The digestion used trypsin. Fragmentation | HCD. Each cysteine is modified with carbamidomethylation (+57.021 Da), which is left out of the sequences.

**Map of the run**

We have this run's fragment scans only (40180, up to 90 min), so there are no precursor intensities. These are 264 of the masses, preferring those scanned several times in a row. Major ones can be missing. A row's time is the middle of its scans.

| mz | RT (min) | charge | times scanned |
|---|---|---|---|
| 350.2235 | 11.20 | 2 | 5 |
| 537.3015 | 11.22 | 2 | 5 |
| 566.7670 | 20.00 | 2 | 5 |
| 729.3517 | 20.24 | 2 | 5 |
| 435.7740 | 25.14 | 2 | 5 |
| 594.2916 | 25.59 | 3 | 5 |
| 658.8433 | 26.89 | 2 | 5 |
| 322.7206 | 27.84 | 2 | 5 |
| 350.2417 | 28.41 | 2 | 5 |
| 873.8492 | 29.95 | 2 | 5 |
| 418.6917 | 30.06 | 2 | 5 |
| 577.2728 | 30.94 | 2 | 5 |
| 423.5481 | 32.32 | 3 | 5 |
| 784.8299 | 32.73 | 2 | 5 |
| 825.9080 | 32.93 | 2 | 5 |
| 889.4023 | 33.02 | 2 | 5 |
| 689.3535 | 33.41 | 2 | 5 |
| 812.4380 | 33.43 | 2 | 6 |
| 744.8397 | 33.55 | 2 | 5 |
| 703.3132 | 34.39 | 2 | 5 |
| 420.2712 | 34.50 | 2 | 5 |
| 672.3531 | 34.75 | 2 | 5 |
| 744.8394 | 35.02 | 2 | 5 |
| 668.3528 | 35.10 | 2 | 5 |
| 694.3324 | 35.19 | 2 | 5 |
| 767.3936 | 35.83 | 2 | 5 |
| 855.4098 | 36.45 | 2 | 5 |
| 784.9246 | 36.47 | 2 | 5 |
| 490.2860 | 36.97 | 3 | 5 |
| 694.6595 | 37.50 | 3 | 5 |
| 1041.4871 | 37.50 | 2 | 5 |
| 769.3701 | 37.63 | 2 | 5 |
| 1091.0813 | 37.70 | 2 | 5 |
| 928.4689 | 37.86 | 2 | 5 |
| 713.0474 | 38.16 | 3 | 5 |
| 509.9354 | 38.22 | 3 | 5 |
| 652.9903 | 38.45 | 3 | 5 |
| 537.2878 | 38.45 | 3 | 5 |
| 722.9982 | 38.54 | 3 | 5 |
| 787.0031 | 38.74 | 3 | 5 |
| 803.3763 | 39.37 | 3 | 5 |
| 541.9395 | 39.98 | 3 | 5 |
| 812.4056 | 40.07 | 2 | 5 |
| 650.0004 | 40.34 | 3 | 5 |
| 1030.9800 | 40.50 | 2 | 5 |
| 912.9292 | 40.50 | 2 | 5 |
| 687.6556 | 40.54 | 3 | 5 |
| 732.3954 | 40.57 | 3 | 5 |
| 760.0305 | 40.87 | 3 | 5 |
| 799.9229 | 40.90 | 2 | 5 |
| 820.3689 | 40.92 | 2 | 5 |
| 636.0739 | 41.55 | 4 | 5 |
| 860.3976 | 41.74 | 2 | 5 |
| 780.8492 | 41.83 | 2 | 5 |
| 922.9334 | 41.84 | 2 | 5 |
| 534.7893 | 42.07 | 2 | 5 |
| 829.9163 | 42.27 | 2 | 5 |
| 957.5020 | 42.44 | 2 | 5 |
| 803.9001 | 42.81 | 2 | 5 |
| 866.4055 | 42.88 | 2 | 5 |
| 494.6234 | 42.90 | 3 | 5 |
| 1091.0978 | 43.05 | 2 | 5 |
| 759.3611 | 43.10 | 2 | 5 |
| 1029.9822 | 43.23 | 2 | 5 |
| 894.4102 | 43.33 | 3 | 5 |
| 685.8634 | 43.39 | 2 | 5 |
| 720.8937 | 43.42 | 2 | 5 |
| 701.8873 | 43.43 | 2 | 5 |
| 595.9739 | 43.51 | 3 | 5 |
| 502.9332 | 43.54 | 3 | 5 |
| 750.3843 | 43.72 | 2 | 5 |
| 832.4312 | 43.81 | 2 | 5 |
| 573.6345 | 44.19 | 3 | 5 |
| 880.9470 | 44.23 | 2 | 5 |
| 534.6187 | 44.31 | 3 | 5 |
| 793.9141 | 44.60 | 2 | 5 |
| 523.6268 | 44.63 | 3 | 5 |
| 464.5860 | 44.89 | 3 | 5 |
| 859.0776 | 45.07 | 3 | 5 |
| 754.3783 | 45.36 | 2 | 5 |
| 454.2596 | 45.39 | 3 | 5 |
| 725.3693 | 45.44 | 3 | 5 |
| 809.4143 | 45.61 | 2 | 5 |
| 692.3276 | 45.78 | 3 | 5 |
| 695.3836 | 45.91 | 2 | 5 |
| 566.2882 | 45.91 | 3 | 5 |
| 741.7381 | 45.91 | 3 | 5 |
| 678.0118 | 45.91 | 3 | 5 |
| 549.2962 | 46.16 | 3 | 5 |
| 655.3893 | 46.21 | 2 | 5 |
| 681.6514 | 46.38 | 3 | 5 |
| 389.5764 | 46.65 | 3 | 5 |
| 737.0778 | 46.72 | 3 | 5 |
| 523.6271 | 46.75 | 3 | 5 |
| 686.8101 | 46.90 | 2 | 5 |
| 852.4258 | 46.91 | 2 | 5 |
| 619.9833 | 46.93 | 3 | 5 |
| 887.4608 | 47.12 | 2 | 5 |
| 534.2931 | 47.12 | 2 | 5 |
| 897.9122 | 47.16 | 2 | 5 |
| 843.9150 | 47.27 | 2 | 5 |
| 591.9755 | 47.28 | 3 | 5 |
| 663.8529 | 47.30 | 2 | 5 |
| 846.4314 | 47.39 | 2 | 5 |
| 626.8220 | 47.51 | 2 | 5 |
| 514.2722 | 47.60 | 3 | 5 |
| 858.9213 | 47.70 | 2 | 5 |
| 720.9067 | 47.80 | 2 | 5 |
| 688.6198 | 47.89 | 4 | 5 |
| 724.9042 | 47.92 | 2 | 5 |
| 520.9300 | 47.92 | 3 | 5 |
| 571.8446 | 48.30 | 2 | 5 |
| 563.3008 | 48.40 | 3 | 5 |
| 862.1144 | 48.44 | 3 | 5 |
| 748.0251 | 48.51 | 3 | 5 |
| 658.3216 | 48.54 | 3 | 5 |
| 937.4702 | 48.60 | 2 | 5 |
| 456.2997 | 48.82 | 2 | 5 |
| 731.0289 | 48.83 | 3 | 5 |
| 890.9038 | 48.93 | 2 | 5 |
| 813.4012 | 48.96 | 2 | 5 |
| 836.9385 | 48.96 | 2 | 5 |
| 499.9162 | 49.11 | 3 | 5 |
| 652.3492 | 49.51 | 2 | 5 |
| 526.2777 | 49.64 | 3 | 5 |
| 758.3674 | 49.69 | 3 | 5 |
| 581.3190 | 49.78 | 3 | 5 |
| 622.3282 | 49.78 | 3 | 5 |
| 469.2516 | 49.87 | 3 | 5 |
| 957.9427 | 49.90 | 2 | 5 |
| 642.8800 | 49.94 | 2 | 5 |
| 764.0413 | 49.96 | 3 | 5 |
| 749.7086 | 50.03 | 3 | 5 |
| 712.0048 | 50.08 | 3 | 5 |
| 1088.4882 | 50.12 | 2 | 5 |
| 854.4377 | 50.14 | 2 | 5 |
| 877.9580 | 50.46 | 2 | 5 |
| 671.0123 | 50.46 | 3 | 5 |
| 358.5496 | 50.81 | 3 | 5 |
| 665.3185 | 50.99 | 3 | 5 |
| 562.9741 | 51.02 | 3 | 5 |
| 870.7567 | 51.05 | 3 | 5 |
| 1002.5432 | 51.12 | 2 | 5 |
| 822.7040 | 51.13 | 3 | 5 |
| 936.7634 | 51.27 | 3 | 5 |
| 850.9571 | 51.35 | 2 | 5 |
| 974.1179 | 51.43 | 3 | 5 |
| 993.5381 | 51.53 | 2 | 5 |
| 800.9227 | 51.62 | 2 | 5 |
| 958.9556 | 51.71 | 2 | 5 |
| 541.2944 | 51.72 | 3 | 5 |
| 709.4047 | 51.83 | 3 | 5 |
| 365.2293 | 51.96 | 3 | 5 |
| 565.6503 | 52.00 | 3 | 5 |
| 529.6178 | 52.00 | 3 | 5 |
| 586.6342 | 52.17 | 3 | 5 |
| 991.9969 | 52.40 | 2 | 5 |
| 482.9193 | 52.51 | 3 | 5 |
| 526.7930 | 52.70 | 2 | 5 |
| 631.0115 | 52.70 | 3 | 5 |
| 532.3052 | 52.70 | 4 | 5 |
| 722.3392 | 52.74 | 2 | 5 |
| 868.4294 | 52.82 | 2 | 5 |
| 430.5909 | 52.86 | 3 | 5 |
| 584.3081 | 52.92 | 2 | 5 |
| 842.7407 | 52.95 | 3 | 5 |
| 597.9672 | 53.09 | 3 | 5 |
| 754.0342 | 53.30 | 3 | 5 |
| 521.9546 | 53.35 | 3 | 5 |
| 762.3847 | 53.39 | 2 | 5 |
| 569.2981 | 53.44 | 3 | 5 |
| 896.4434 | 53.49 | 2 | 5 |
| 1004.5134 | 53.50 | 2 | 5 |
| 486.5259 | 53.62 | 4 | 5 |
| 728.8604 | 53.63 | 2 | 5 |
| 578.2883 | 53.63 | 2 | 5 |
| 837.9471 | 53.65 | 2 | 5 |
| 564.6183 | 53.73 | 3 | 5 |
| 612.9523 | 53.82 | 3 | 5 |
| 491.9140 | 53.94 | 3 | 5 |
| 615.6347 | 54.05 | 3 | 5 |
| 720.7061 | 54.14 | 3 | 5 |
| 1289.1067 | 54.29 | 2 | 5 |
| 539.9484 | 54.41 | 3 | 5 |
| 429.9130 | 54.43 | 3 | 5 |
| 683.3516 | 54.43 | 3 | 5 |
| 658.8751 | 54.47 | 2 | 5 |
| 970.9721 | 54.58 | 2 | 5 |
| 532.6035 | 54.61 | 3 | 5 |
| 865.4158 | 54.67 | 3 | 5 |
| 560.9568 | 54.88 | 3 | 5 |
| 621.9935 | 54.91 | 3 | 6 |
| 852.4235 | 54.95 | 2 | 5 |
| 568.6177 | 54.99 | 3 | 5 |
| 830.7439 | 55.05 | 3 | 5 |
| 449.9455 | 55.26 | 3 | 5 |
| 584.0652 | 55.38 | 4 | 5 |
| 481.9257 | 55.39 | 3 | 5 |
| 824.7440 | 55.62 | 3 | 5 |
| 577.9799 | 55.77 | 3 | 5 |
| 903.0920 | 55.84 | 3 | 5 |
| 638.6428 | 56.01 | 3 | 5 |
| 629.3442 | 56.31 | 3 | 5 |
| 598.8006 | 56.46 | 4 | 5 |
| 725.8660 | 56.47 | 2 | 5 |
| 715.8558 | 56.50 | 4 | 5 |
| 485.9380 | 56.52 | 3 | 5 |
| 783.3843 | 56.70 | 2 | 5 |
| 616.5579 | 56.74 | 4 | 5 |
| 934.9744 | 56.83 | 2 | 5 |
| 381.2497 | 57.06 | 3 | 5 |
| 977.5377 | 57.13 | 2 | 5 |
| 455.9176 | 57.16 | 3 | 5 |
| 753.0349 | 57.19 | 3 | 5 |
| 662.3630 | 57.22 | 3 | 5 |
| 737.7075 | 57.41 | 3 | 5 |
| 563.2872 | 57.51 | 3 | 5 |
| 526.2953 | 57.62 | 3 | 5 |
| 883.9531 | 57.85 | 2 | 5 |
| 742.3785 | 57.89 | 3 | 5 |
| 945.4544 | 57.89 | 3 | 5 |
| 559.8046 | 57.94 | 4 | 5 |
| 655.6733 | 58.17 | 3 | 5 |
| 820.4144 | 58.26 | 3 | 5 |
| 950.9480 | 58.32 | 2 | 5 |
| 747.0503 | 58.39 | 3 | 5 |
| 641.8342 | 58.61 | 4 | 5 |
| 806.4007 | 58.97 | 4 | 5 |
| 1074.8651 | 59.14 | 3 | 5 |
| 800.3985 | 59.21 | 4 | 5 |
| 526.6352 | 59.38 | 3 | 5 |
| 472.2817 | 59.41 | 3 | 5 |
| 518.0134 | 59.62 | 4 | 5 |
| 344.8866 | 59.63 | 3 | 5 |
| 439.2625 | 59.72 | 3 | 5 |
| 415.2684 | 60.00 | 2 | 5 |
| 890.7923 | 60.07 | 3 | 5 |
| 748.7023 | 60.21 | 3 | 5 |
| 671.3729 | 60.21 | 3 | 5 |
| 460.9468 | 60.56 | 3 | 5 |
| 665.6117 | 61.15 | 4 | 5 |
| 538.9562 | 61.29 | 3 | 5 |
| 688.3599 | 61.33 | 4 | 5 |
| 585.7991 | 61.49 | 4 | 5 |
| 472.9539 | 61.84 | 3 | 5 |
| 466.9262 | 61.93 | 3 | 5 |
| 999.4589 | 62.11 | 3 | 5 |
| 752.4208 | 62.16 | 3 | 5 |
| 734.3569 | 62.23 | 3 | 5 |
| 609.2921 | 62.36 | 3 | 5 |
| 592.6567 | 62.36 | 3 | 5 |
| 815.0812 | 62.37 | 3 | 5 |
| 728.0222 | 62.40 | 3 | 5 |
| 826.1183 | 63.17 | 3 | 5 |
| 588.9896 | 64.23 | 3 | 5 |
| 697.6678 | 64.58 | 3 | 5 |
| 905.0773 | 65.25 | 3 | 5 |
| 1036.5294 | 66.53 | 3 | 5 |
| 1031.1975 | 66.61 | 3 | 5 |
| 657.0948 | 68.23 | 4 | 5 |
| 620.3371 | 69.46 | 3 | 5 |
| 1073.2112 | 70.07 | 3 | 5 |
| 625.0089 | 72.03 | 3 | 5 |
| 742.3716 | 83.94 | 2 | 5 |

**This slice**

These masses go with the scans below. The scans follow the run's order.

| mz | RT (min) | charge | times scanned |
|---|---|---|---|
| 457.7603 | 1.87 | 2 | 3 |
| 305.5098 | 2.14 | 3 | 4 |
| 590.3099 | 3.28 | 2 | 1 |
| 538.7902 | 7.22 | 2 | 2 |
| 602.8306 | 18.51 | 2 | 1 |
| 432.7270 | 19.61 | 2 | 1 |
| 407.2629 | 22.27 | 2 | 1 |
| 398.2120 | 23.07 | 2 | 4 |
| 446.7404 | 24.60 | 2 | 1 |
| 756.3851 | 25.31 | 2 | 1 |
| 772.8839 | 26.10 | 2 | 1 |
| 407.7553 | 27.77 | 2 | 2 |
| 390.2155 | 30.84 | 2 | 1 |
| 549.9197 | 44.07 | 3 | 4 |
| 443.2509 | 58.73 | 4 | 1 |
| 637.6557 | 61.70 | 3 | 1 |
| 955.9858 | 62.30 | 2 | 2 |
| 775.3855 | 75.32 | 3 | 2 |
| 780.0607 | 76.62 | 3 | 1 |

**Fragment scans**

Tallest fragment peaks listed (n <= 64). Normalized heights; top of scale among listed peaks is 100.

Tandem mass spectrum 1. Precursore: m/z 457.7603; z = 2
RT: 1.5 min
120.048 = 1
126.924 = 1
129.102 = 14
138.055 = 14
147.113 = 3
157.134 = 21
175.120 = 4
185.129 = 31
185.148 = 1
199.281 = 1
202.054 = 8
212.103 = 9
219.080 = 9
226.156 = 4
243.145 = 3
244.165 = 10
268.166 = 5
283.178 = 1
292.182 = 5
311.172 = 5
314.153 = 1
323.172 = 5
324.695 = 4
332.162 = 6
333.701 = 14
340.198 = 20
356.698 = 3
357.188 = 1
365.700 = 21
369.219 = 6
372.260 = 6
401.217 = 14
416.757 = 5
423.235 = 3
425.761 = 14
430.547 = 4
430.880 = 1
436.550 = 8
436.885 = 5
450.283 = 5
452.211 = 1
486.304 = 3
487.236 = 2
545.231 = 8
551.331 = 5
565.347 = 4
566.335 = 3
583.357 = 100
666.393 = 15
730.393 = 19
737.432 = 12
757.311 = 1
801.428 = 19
Peptide: IAM(+15.99)PNKPK
Posterior probability: 99%
Other contenders: none in contention
Fragment ions: 129.102 -> y1-H2O, 147.113 -> y1, 157.134 -> a2, 185.129 -> b2, 212.103 -> PN internal, 219.080 -> AM(+15.99) internal, 226.156 -> y2-H2O, 243.145 -> NK internal, 244.165 -> y2, 268.166 -> b3-CH4SO, 292.182 -> y5++, 314.153 -> b3-H2O, 332.162 -> b3, 333.701 -> y6-CH4SO++, 340.198 -> PNK internal, 357.188 -> y6-NH3++, 365.700 -> y6++, 369.219 -> y7-CH4SO++, 372.260 -> y3, 401.217 -> y7++, 425.761 -> precursor-CH4SO++, 486.304 -> y4, 487.236 -> M(+15.99)PNK internal, 566.335 -> y5-NH3, 583.357 -> y5, 666.393 -> y6-CH4SO, 730.393 -> y6, 737.432 -> y7-CH4SO, 801.428 -> y7

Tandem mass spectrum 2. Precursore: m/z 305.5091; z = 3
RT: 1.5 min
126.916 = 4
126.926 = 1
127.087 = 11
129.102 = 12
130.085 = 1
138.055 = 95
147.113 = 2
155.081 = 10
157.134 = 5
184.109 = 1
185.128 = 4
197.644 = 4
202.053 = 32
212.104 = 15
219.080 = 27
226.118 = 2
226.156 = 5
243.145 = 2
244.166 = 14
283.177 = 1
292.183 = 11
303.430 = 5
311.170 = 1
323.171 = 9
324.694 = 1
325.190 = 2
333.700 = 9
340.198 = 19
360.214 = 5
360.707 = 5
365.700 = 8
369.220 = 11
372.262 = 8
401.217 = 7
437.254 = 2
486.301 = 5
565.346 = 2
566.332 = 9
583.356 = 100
The same neutral mass as scan 1, at another charge and at about the same time. Shared peaks include scan 1's y1, y2, y3, y4, y5, y5++, y6++ and y7++.
Peptide: IAM(+15.99)PNKPK
Posterior probability: 99%
Other contenders: none in contention
Fragment ions: 129.102 -> y1-H2O, 130.085 -> y1-NH3, 147.113 -> y1, 157.134 -> a2, 185.128 -> b2, 226.156 -> y2-H2O, 244.166 -> y2, 292.183 -> y5++, 333.700 -> y6-CH4SO++, 340.198 -> PNK internal, 365.700 -> y6++, 369.220 -> y7-CH4SO++, 372.262 -> y3, 401.217 -> y7++, 437.254 -> PNKP internal, 486.301 -> y4, 566.332 -> y5-NH3, 583.356 -> y5

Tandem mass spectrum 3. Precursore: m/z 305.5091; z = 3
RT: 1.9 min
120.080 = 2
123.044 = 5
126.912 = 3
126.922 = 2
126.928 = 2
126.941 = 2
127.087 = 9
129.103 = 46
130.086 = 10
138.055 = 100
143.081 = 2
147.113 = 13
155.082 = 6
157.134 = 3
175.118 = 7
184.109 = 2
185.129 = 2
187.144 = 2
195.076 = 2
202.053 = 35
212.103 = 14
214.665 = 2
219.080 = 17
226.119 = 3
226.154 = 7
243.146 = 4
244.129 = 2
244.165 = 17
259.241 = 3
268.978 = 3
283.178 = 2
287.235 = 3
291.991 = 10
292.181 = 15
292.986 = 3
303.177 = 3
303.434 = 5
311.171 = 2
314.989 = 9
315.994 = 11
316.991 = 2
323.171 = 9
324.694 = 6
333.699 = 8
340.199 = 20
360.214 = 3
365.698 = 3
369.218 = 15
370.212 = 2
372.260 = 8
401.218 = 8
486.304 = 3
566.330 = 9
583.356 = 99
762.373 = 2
Same precursor as scan 2 and at about the same time. The peaks in common include that scan's y1, y2, y3, y4, y5, y5++, y6++ and y7++.
Peptide: IAM(+15.99)PNKPK
Posterior probability: 99%
Other contenders: none in contention
Fragment ions: 129.103 -> y1-H2O, 130.086 -> y1-NH3, 147.113 -> y1, 157.134 -> a2, 185.129 -> b2, 226.154 -> y2-H2O, 244.165 -> y2, 292.181 -> y5++, 333.699 -> y6-CH4SO++, 340.199 -> PNK internal, 365.698 -> y6++, 369.218 -> y7-CH4SO++, 372.260 -> y3, 401.218 -> y7++, 486.304 -> y4, 566.330 -> y5-NH3, 583.356 -> y5

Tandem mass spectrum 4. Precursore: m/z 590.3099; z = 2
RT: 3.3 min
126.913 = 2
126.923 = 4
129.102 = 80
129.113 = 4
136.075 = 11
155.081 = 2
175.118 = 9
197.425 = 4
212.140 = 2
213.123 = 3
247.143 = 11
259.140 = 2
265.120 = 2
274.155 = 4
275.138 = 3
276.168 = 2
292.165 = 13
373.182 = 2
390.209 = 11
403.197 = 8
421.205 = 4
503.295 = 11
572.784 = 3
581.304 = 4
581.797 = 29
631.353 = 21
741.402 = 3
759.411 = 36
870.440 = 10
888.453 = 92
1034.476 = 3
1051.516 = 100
Peptide: KYEQQINTR
Posterior probability: 99%
Other contenders: none in contention
Fragment ions: 129.113 -> imm. R, 136.075 -> imm. Y, 175.118 -> y1, 259.140 -> y2-NH3, 274.155 -> b2-H2O, 275.138 -> b4++, 276.168 -> y2, 292.165 -> b2, 373.182 -> y3-NH3, 390.209 -> y3, 403.197 -> b3-H2O, 421.205 -> b3, 503.295 -> y4, 581.304 -> precursor-H2O++, 581.797 -> precursor-NH3++, 631.353 -> y5, 741.402 -> y6-H2O, 759.411 -> y6, 870.440 -> y7-H2O, 888.453 -> y7, 1034.476 -> y8-NH3, 1051.516 -> y8

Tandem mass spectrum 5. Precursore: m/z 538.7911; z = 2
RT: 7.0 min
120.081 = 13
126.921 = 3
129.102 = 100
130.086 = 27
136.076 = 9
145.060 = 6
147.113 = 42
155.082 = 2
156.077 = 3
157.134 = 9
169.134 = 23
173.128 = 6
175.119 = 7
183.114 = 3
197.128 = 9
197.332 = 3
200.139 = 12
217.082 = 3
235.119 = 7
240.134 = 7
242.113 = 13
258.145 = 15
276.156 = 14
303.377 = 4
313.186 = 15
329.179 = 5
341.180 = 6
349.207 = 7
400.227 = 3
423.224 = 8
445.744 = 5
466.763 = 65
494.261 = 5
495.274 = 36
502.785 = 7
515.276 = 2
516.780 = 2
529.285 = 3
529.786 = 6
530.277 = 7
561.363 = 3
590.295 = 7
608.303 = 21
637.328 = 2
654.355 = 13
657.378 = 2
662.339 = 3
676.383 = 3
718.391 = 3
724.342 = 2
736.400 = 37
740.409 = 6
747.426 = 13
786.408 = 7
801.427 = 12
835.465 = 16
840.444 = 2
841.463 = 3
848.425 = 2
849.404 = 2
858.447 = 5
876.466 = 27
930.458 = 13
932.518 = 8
Peptide: SGPVKNAFEK
Posterior probability: 99%
Other contenders: none in contention
Fragment ions: 120.081 -> imm. F, 129.102 -> y1-H2O, 130.086 -> y1-NH3, 145.060 -> b2, 147.113 -> y1, 155.082 -> GP internal, 169.134 -> PV-CO internal, 197.128 -> PV internal, 242.113 -> b3, 258.145 -> y2-H2O, 276.156 -> y2, 313.186 -> a4, 341.180 -> b4, 423.224 -> y3, 466.763 -> y8++, 494.261 -> y4, 495.274 -> y9++, 529.786 -> precursor-H2O++, 530.277 -> precursor-NH3++, 590.295 -> y5-H2O, 608.303 -> y5, 637.328 -> b7-NH3, 654.355 -> b7, 718.391 -> y6-H2O, 736.400 -> y6, 801.427 -> b8, 835.465 -> y7, 930.458 -> b9, 932.518 -> y8

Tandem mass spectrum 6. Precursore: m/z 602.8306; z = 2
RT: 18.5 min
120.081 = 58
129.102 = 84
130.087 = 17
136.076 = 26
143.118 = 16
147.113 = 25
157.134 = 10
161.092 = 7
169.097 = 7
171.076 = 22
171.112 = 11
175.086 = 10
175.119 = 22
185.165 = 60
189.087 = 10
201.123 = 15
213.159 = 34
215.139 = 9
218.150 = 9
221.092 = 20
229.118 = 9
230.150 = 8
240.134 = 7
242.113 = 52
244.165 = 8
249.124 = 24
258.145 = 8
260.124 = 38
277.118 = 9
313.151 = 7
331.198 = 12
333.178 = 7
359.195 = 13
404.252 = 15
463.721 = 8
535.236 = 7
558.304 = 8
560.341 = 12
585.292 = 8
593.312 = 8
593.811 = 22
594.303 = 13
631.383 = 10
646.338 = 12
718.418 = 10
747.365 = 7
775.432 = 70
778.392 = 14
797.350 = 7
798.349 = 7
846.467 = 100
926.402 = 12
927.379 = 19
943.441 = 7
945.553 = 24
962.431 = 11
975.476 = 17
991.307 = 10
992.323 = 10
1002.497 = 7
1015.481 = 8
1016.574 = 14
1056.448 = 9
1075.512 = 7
Peptide: TSAVAGSAGVGSLK
Posterior probability: 99%
Other contenders: none in contention
Fragment ions: 129.102 -> y1-H2O, 130.087 -> y1-NH3, 147.113 -> y1, 161.092 -> a2, 171.076 -> b2-H2O, 189.087 -> b2, 240.134 -> SAV-H2O internal, 242.113 -> b3-H2O, 258.145 -> SAV internal, 260.124 -> b3, 331.198 -> a4, 359.195 -> b4, 404.252 -> y4, 560.341 -> y6, 631.383 -> y7, 718.418 -> y8, 775.432 -> y9, 846.467 -> y10, 945.553 -> y11, 1016.574 -> y12

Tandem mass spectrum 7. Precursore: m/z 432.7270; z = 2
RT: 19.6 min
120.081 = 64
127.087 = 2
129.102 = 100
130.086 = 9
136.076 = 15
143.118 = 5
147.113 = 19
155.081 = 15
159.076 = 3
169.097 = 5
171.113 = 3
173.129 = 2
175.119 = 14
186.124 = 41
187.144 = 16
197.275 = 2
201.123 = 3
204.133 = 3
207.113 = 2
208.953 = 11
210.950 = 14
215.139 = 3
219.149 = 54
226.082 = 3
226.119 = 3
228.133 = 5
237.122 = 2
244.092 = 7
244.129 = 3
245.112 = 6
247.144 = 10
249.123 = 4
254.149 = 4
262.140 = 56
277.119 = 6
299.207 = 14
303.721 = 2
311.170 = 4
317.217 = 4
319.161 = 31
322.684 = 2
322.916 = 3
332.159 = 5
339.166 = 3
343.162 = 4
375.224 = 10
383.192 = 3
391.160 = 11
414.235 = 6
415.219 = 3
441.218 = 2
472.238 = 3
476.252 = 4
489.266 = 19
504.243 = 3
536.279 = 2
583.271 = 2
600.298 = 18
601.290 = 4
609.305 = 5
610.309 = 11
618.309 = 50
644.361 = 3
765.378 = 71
Peptide: VFENLDK
Posterior probability: 99%
Other contenders: none in contention
Fragment ions: 120.081 -> imm. F, 129.102 -> y1-H2O, 130.086 -> y1-NH3, 147.113 -> y1, 219.149 -> a2, 226.082 -> EN-H2O internal, 228.133 -> NL internal, 244.092 -> EN internal, 244.129 -> y2-H2O, 245.112 -> y2-NH3, 247.144 -> b2, 249.123 -> FE-CO internal, 262.140 -> y2, 277.119 -> FE internal, 343.162 -> NLD internal, 375.224 -> y3, 383.192 -> y6++, 391.160 -> FEN internal, 472.238 -> y4-NH3, 489.266 -> y4, 504.243 -> FENL internal, 600.298 -> y5-H2O, 618.309 -> y5, 765.378 -> y6

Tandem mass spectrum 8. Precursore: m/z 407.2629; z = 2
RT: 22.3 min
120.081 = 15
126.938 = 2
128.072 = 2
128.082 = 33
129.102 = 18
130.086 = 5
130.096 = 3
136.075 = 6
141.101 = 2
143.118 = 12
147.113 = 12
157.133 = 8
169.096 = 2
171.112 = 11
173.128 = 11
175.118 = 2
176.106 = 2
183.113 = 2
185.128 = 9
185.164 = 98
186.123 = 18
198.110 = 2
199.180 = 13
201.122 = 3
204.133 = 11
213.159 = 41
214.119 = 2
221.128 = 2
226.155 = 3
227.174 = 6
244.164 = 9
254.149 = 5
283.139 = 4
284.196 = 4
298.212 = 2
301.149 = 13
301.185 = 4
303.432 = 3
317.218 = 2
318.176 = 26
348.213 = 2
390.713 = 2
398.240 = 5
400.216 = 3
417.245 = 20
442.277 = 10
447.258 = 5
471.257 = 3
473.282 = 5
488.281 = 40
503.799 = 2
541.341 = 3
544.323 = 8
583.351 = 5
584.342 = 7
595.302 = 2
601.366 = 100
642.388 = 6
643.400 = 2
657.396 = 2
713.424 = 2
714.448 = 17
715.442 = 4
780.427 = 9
Peptide: VLLAVNGK
Posterior probability: 99%
Other contenders: none in contention
Fragment ions: 129.102 -> y1-H2O, 130.086 -> y1-NH3, 143.118 -> AV-CO internal, 147.113 -> y1, 157.133 -> LA-CO internal, 171.112 -> AV internal, 185.128 -> LA internal, 185.164 -> a2, 186.123 -> y2-H2O, 199.180 -> LL-CO internal, 204.133 -> y2, 213.159 -> b2, 214.119 -> VN internal, 227.174 -> LL internal, 284.196 -> LAV internal, 298.212 -> LLA internal, 301.149 -> y3-NH3, 301.185 -> y6++, 318.176 -> y3, 398.240 -> LAVN internal, 400.216 -> y4-NH3, 417.245 -> y4, 471.257 -> y5-NH3, 488.281 -> y5, 584.342 -> y6-NH3, 601.366 -> y6, 714.448 -> y7

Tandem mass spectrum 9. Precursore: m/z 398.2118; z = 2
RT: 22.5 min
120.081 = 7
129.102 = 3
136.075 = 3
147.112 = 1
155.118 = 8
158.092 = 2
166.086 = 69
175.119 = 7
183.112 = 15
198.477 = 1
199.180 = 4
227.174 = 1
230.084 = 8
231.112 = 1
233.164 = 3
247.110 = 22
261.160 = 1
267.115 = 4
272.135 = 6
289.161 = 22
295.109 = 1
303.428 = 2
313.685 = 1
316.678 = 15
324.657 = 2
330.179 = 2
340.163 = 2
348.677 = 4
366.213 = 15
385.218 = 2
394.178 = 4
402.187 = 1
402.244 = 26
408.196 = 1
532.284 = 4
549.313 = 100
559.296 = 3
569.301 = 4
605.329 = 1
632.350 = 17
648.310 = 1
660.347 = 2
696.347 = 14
Peptide: VM(+15.99)FAVGR
Posterior probability: 90%
Other contenders: none in contention
Fragment ions: 120.081 -> imm. F, 158.092 -> y1-NH3, 175.119 -> y1, 183.112 -> b2-CH4SO, 247.110 -> b2, 267.115 -> M(+15.99)F-CO internal, 295.109 -> M(+15.99)F internal, 316.678 -> y6-CH4SO++, 330.179 -> b3-CH4SO, 340.163 -> y6-NH3++, 348.677 -> y6++, 366.213 -> precursor-CH4SO++, 385.218 -> y4-NH3, 394.178 -> b3, 402.244 -> y4, 532.284 -> y5-NH3, 549.313 -> y5, 632.350 -> y6-CH4SO, 696.347 -> y6

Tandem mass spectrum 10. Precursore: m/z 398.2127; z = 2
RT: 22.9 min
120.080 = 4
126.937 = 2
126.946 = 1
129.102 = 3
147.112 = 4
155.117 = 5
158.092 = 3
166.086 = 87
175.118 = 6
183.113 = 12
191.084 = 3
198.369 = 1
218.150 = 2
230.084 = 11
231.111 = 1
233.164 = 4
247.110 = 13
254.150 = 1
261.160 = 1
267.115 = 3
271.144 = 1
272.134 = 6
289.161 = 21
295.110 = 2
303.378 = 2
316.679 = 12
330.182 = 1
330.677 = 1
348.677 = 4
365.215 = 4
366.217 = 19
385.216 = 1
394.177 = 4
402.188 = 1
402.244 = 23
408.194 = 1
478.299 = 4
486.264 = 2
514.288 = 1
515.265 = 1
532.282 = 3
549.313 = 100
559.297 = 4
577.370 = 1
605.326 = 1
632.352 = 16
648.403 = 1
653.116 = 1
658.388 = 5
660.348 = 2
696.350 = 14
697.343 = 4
Same precursor as scan 9 and at about the same time. Recurring here: scan 9's b2, b3, y1, y4, y5, y6 and y6++.
Peptide: VM(+15.99)FAVGR
Posterior probability: 95%
Other contenders: none in contention
Fragment ions: 120.080 -> imm. F, 158.092 -> y1-NH3, 175.118 -> y1, 183.113 -> b2-CH4SO, 247.110 -> b2, 267.115 -> M(+15.99)F-CO internal, 295.110 -> M(+15.99)F internal, 316.679 -> y6-CH4SO++, 330.182 -> b3-CH4SO, 348.677 -> y6++, 385.216 -> y4-NH3, 394.177 -> b3, 402.244 -> y4, 532.282 -> y5-NH3, 549.313 -> y5, 632.352 -> y6-CH4SO, 696.350 -> y6

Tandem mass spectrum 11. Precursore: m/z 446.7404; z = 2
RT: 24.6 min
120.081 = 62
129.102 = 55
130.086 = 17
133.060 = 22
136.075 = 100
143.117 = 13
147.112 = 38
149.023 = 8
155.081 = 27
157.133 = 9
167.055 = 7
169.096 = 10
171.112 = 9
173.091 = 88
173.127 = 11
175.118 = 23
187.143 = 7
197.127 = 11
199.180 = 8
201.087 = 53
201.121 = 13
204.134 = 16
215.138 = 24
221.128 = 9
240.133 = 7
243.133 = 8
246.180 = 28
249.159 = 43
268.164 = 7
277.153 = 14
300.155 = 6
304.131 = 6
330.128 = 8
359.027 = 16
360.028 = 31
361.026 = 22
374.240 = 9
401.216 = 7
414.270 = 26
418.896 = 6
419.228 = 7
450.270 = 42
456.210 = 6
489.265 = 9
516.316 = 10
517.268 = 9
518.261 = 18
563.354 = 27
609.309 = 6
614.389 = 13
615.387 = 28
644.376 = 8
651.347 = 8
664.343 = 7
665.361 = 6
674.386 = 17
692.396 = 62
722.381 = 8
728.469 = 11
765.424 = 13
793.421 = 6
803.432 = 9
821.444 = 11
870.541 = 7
Peptide: AEEIGFVK
Posterior probability: 90%
Other contenders: none in contention
Fragment ions: 120.081 -> imm. F, 129.102 -> y1-H2O, 130.086 -> y1-NH3, 147.112 -> y1, 173.091 -> a2, 201.087 -> b2, 246.180 -> y2, 300.155 -> EIG internal, 330.128 -> b3, 450.270 -> y4, 563.354 -> y5, 674.386 -> y6-H2O, 692.396 -> y6, 803.432 -> y7-H2O, 821.444 -> y7

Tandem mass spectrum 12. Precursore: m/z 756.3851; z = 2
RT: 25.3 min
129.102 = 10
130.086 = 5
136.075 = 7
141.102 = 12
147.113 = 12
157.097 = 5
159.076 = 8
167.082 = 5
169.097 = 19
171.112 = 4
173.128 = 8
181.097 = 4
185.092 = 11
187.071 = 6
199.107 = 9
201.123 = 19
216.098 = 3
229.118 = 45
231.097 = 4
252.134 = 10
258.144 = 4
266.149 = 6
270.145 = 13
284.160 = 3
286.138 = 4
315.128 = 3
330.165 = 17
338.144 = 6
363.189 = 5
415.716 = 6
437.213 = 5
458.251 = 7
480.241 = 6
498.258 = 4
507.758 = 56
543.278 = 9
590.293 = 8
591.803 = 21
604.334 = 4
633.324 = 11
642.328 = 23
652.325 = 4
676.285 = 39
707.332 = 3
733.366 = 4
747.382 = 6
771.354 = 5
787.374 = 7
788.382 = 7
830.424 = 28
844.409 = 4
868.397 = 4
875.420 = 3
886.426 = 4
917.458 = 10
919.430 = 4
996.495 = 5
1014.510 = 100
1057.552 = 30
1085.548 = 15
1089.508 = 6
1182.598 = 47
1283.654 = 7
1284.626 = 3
Peptide: VETPAPSPEQLSEK
Posterior probability: 99%
Other contenders: none in contention
Fragment ions: 129.102 -> y1-H2O, 130.086 -> y1-NH3, 141.102 -> PA-CO internal, 147.113 -> y1, 157.097 -> PS-CO internal, 167.082 -> PS-H2O internal, 169.097 -> PA internal, 171.112 -> TP-CO internal, 181.097 -> TP-H2O internal, 185.092 -> PS internal, 199.107 -> TP internal, 201.123 -> a2, 229.118 -> b2, 231.097 -> ET internal, 252.134 -> TPA-H2O internal, 258.144 -> y2-H2O, 266.149 -> PAP internal, 270.145 -> TPA internal, 330.165 -> b3, 363.189 -> y3, 415.716 -> y7++, 480.241 -> b5-H2O, 498.258 -> b5, 507.758 -> y9++, 543.278 -> y10++, 591.803 -> y11++, 604.334 -> y5, 633.324 -> y12-H2O++, 642.328 -> y12++, 733.366 -> y6, 747.382 -> precursor-H2O++, 830.424 -> y7, 917.458 -> y8, 996.495 -> y9-H2O, 1014.510 -> y9, 1085.548 -> y10, 1182.598 -> y11, 1283.654 -> y12

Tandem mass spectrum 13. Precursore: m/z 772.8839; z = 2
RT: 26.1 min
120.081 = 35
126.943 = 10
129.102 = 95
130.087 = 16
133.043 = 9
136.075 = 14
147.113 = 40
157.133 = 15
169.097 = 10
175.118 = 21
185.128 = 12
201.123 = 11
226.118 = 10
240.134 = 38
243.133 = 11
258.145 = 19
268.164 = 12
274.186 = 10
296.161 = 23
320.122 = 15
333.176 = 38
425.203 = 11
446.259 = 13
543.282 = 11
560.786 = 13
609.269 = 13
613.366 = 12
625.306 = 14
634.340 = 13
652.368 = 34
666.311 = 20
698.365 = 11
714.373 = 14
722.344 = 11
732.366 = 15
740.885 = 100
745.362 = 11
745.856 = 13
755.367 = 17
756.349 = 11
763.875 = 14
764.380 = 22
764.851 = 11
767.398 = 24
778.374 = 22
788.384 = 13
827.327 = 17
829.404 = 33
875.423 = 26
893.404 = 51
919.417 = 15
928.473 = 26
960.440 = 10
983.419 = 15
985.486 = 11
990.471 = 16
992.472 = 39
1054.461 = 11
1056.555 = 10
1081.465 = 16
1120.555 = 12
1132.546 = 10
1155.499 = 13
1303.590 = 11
Peptide: (-17.03)-QAIEKVDGM(+15.99)QIGEK
Posterior probability: 99%
Other contenders: none in contention
Fragment ions: 129.102 -> y1-H2O, 130.087 -> y1-NH3, 147.113 -> y1, 258.145 -> y2-H2O, 268.164 -> a3, 296.161 -> b3, 333.176 -> y3, 425.203 -> b4, 446.259 -> y4, 560.786 -> y10++, 625.306 -> y11++, 652.368 -> b6, 714.373 -> y7-CH4SO, 740.885 -> precursor-CH4SO++, 763.875 -> precursor-H2O++, 764.380 -> precursor-H2O++ isotope, 767.398 -> b7, 778.374 -> y7, 829.404 -> y8-CH4SO, 893.404 -> y8, 928.473 -> y9-CH4SO, 992.472 -> y9, 1120.555 -> y10

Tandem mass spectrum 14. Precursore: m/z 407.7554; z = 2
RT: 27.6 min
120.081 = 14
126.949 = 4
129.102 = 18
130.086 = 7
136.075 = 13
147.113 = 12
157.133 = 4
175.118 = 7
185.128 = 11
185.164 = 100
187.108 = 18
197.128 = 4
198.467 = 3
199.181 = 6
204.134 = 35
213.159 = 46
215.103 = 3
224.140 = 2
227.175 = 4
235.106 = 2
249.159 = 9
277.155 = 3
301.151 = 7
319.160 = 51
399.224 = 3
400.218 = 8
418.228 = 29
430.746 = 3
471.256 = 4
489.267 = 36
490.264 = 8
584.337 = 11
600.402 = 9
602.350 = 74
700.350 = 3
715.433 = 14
Against scan 8, the neutral mass is about 0.99 Da heavier. The peaks in common include scan 8's b2, y1 and y2. Shifted by that mass: that scan's y3 to 319.160, y4 to 418.228, y5 to 489.267, y6 to 602.350, y7 to 715.433.
Peptide: VLLAVN(+0.98)GK
Posterior probability: 99%
Other contenders: none in contention
Fragment ions: 129.102 -> y1-H2O, 130.086 -> y1-NH3, 147.113 -> y1, 157.133 -> LA-CO internal, 185.128 -> LA internal, 185.164 -> a2, 187.108 -> y2-NH3, 199.181 -> LL-CO internal, 204.134 -> y2, 213.159 -> b2, 215.103 -> VN(+0.98) internal, 227.175 -> LL internal, 301.151 -> y3-H2O, 319.160 -> y3, 399.224 -> LAVN(+0.98) internal, 400.218 -> y4-H2O, 418.228 -> y4, 489.267 -> y5, 602.350 -> y6, 715.433 -> y7

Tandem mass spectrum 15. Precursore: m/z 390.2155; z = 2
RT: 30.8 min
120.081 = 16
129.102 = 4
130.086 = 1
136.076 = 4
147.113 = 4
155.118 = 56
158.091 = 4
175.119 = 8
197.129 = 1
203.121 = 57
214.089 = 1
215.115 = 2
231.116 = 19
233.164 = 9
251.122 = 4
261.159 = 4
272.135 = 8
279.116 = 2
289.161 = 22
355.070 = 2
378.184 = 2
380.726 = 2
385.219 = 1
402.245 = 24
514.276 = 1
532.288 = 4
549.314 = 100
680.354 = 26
Compared with scan 9, this peptide measures about 15.99 Da lighter. Recurring here: scan 9's y1, y4 and y5. Shifted by that mass: scan 9's b2 to 231.116, b3 to 378.184, y6 to 680.354.
Peptide: VMFAVGR
Posterior probability: 90%
Other contenders: none in contention
Fragment ions: 120.081 -> imm. F, 158.091 -> y1-NH3, 175.119 -> y1, 203.121 -> a2, 215.115 -> y2-NH3, 231.116 -> b2, 251.122 -> MF-CO internal, 279.116 -> MF internal, 378.184 -> b3, 385.219 -> y4-NH3, 402.245 -> y4, 532.288 -> y5-NH3, 549.314 -> y5, 680.354 -> y6

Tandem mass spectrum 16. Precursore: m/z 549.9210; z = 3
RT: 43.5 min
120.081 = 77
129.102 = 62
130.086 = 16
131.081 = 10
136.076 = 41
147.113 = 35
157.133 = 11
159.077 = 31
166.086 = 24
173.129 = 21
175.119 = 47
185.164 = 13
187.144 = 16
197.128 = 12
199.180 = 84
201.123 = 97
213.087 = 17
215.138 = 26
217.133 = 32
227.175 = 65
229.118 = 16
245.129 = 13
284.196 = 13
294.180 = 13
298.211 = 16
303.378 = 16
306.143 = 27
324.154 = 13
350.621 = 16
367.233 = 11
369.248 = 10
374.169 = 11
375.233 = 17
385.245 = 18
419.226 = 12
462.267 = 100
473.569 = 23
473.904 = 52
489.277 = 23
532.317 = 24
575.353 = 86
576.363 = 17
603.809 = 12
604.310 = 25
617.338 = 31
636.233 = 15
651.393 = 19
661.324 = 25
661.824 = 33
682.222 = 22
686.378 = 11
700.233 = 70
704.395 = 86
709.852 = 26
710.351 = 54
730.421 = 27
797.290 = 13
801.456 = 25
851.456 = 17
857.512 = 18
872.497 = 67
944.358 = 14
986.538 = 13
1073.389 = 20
Peptide: AGHDM(+15.99)GDPFEISTVR
Posterior probability: 99%
Other contenders: none in contention
Fragment ions: 120.081 -> imm. F, 175.119 -> y1, 350.621 -> b7++, 374.169 -> PFE internal, 375.233 -> y3, 462.267 -> y4, 575.353 -> y5, 636.233 -> b7-CH4SO, 682.222 -> b7-H2O, 686.378 -> y6-H2O, 700.233 -> b7, 704.395 -> y6, 797.290 -> b8, 851.456 -> y7, 944.358 -> b9, 1073.389 -> b10

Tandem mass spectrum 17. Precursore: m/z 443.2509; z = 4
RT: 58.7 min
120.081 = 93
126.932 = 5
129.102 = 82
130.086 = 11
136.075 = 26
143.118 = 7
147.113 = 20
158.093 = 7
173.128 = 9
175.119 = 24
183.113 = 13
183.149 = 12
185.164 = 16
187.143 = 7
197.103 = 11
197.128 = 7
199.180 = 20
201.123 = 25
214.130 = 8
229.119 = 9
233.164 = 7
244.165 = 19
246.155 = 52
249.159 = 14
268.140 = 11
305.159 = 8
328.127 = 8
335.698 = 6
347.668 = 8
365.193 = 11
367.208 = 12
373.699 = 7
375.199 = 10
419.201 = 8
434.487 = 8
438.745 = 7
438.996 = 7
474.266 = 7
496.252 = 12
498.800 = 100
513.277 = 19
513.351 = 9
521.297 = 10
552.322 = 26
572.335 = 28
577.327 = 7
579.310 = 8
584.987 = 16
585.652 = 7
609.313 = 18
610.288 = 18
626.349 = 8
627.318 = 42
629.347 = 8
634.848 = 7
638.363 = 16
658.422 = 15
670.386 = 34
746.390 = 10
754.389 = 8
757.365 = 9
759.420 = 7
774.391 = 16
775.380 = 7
Peptide: QRVENFLGRPVVEAR
Posterior probability: 99%
Other contenders: none in contention
Fragment ions: 120.081 -> imm. F, 158.093 -> y1-NH3, 175.119 -> y1, 197.128 -> PV internal, 201.123 -> VE-CO internal, 214.130 -> GR internal, 229.119 -> VE internal, 246.155 -> y2, 268.140 -> b2-NH3, 305.159 -> b5-H2O++, 335.698 -> y6++, 367.208 -> b3-NH3, 375.199 -> y3, 438.745 -> precursor-H2O++++, 438.996 -> precursor-NH3++++, 474.266 -> y4, 496.252 -> b4-NH3, 498.800 -> y9++, 513.277 -> b4, 572.335 -> y10++, 609.313 -> b5-H2O, 610.288 -> b5-NH3, 627.318 -> b5, 670.386 -> y6, 746.390 -> a6, 757.365 -> b6-NH3, 774.391 -> b6

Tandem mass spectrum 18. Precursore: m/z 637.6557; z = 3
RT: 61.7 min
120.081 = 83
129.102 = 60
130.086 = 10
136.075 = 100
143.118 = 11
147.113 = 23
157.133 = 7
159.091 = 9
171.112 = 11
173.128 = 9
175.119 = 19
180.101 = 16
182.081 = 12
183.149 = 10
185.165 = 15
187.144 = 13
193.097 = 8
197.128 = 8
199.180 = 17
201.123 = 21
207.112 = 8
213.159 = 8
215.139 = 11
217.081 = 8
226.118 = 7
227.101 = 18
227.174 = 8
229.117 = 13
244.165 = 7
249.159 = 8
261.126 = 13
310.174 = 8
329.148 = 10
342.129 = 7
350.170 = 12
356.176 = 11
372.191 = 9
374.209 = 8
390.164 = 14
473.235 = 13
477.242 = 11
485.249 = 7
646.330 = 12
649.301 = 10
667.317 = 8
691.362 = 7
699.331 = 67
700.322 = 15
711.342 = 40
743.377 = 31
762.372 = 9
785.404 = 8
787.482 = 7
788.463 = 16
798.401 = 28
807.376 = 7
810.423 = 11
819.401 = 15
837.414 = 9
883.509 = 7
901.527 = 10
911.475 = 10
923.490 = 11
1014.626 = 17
Peptide: IAM(+15.99)YATIGYIVPEYYK
Posterior probability: 98%
Other contenders: none in contention
Fragment ions: 129.102 -> y1-H2O, 130.086 -> y1-NH3, 136.075 -> imm. Y, 147.113 -> y1, 157.133 -> a2, 310.174 -> y2, 350.170 -> y5++, 390.164 -> PEY internal, 473.235 -> y3, 649.301 -> b6-H2O, 667.317 -> b6, 699.331 -> y5, 762.372 -> b7-H2O, 798.401 -> y6, 819.401 -> b8-H2O, 837.414 -> b8, 911.475 -> y7

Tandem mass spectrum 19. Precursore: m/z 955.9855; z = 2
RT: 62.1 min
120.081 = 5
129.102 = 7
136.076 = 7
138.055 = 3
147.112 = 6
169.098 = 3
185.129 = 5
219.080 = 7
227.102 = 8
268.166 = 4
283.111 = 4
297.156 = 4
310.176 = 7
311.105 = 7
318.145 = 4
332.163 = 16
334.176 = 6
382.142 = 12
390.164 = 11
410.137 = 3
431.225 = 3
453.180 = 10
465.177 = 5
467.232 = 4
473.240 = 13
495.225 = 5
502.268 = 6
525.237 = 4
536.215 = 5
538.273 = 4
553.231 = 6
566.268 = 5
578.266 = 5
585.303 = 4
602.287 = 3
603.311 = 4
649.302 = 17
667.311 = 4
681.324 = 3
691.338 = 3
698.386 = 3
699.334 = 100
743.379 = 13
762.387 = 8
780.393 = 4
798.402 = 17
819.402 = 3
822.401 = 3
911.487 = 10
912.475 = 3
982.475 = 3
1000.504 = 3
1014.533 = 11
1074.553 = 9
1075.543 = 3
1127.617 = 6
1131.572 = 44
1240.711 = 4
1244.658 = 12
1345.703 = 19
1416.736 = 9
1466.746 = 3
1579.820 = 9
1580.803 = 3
Same neutral mass as scan 18, at another charge and at about the same time. The peaks in common include scan 18's b6, y1, y2, y3, y5, y6 and y7.
Peptide: IAM(+15.99)YATIGYIVPEYYK
Posterior probability: 99%
Other contenders: none in contention
Fragment ions: 129.102 -> y1-H2O, 136.076 -> imm. Y, 147.112 -> y1, 185.129 -> b2, 219.080 -> AM(+15.99) internal, 227.102 -> PE internal, 268.166 -> b3-CH4SO, 283.111 -> M(+15.99)Y-CO internal, 310.176 -> y2, 311.105 -> M(+15.99)Y internal, 332.163 -> b3, 334.176 -> IGY internal, 382.142 -> AM(+15.99)Y internal, 390.164 -> PEY internal, 431.225 -> b4-CH4SO, 453.180 -> AM(+15.99)YA internal, 467.232 -> a4, 473.240 -> y3, 495.225 -> b4, 502.268 -> b5-CH4SO, 538.273 -> a5, 553.231 -> PEYY internal, 566.268 -> b5, 602.287 -> y4, 603.311 -> b6-CH4SO, 649.302 -> b6-H2O, 667.311 -> b6, 681.324 -> y5-H2O, 699.334 -> y5, 762.387 -> b7-H2O, 780.393 -> b7, 798.402 -> y6, 819.402 -> b8-H2O, 911.487 -> y7, 982.475 -> b9-H2O, 1074.553 -> y8, 1131.572 -> y9, 1244.658 -> y10, 1345.703 -> y11, 1416.736 -> y12, 1579.820 -> y13

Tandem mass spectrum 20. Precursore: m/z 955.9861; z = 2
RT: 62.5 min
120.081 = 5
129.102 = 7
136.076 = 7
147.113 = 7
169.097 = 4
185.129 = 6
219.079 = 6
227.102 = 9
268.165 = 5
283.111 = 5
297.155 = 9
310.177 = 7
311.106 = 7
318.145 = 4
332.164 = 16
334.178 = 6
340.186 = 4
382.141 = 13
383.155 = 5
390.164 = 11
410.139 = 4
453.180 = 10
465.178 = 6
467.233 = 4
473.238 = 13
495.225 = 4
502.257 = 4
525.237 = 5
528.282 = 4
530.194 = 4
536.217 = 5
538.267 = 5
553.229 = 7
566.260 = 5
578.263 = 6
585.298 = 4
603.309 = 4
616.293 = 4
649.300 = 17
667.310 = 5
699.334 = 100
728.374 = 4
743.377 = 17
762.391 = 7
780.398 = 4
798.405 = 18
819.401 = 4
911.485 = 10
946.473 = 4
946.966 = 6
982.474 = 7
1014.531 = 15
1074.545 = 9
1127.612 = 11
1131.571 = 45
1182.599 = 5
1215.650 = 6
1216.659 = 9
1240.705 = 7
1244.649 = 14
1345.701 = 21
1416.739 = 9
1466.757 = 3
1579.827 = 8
The same precursor as scan 19 and at about the same time. Recurring here: that scan's y5, y6, y7, y8, y9, y10, y11 and y12.
Peptide: IAM(+15.99)YATIGYIVPEYYK
Posterior probability: 99%
Other contenders: none in contention
Fragment ions: 129.102 -> y1-H2O, 136.076 -> imm. Y, 147.113 -> y1, 185.129 -> b2, 219.079 -> AM(+15.99) internal, 227.102 -> PE internal, 268.165 -> b3-CH4SO, 283.111 -> M(+15.99)Y-CO internal, 310.177 -> y2, 311.106 -> M(+15.99)Y internal, 332.164 -> b3, 334.178 -> IGY internal, 382.141 -> AM(+15.99)Y internal, 390.164 -> PEY internal, 453.180 -> AM(+15.99)YA internal, 467.233 -> a4, 473.238 -> y3, 495.225 -> b4, 538.267 -> a5, 553.229 -> PEYY internal, 566.260 -> b5, 603.309 -> b6-CH4SO, 649.300 -> b6-H2O, 667.310 -> b6, 699.334 -> y5, 762.391 -> b7-H2O, 780.398 -> b7, 798.405 -> y6, 819.401 -> b8-H2O, 911.485 -> y7, 946.966 -> precursor-H2O++, 982.474 -> b9-H2O, 1074.545 -> y8, 1131.571 -> y9, 1244.649 -> y10, 1345.701 -> y11, 1416.739 -> y12

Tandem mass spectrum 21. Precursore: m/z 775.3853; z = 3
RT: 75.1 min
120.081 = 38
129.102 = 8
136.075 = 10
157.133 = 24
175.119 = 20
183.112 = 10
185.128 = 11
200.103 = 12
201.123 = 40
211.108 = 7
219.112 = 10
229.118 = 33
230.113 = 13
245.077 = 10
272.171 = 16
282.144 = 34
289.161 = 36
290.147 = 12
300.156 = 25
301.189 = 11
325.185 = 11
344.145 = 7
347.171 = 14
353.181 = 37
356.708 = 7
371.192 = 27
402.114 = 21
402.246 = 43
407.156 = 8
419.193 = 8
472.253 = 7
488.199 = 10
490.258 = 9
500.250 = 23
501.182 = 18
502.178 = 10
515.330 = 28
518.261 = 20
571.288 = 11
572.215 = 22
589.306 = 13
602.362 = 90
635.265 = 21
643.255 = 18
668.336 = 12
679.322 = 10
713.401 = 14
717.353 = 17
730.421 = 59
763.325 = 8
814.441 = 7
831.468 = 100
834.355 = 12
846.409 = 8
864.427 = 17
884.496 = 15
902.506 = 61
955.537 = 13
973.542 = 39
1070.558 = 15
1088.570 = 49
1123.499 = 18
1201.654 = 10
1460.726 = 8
Peptide: EVAAFAQFGSDLDAATQSLLNR
Posterior probability: 90%
Other contenders: none in contention
Fragment ions: 120.081 -> imm. F, 175.119 -> y1, 200.103 -> AQ internal, 201.123 -> a2, 211.108 -> b2-H2O, 219.112 -> AF internal, 229.118 -> b2, 230.113 -> TQ internal, 282.144 -> b3-H2O, 289.161 -> y2, 300.156 -> b3, 344.145 -> DLD internal, 347.171 -> FAQ internal, 353.181 -> b4-H2O, 356.708 -> y6-H2O++, 371.192 -> b4, 402.246 -> y3, 407.156 -> FGSD internal, 500.250 -> b5-H2O, 515.330 -> y4, 518.261 -> b5, 571.288 -> b6-H2O, 602.362 -> y5, 713.401 -> y6-NH3, 717.353 -> b7, 730.421 -> y6, 814.441 -> y7-NH3, 831.468 -> y7, 846.409 -> b8-H2O, 864.427 -> b8, 884.496 -> y8-H2O, 902.506 -> y8, 955.537 -> y9-H2O, 973.542 -> y9, 1070.558 -> y10-H2O, 1088.570 -> y10, 1123.499 -> b11, 1201.654 -> y11, 1460.726 -> y14

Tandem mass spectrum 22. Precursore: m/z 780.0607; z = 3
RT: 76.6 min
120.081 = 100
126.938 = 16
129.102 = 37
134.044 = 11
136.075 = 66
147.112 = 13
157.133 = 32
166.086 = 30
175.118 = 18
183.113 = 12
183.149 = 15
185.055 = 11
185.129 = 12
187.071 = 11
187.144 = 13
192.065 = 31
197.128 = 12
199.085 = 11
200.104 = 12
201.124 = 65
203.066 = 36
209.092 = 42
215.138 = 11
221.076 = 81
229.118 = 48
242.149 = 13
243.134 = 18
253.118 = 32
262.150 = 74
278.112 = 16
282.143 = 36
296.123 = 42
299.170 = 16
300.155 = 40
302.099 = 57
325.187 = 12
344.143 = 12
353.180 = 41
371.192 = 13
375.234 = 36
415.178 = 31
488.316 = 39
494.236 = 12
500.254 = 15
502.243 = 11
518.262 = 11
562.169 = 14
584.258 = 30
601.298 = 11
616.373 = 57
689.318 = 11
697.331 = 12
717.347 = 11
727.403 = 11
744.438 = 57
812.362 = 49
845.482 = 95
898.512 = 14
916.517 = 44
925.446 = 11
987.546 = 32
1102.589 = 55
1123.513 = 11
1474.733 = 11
Peptide: EVAAFAQFGSDLDAATQSLLNR(+14.02)
Posterior probability: 35%
Other contenders: none in contention
Fragment ions: 120.081 -> imm. F, 185.055 -> SD-H2O internal, 187.071 -> DA internal, 200.104 -> AQ internal, 201.124 -> a2, 203.066 -> SD internal, 229.118 -> b2, 242.149 -> VAA internal, 282.143 -> b3-H2O, 300.155 -> b3, 344.143 -> DLD internal, 353.180 -> b4-H2O, 371.192 -> b4, 415.178 -> DLDA internal, 494.236 -> FAQF internal, 500.254 -> b5-H2O, 518.262 -> b5, 616.373 -> y5, 717.347 -> b7, 727.403 -> y6-NH3, 744.438 -> y6, 845.482 -> y7, 898.512 -> y8-H2O, 916.517 -> y8, 987.546 -> y9, 1102.589 -> y10, 1123.513 -> b11, 1474.733 -> y14

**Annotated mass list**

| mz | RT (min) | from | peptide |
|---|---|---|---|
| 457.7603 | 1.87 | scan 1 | IAM(+15.99)PNKPK |
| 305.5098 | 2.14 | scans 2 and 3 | IAM(+15.99)PNKPK |
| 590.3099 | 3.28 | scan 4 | KYEQQINTR |
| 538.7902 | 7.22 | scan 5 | SGPVKNAFEK |
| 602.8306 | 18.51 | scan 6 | TSAVAGSAGVGSLK |
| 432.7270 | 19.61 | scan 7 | VFENLDK |
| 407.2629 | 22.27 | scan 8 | VLLAVNGK |
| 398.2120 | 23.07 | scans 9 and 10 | VM(+15.99)FAVGR |
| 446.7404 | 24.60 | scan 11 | AEEIGFVK |
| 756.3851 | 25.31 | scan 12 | VETPAPSPEQLSEK |
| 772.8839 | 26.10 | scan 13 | (-17.03)-QAIEKVDGM(+15.99)QIGEK |
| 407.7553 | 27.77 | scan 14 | VLLAVN(+0.98)GK |
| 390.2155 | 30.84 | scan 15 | VMFAVGR |
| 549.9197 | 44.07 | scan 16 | AGHDM(+15.99)GDPFEISTVR |
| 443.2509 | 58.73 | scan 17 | QRVENFLGRPVVEAR |
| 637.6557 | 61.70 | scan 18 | IAM(+15.99)YATIGYIVPEYYK |
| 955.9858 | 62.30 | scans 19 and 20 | IAM(+15.99)YATIGYIVPEYYK |
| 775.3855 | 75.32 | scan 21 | EVAAFAQFGSDLDAATQSLLNR |
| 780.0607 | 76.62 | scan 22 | EVAAFAQFGSDLDAATQSLLNR(+14.02) (only a guess) |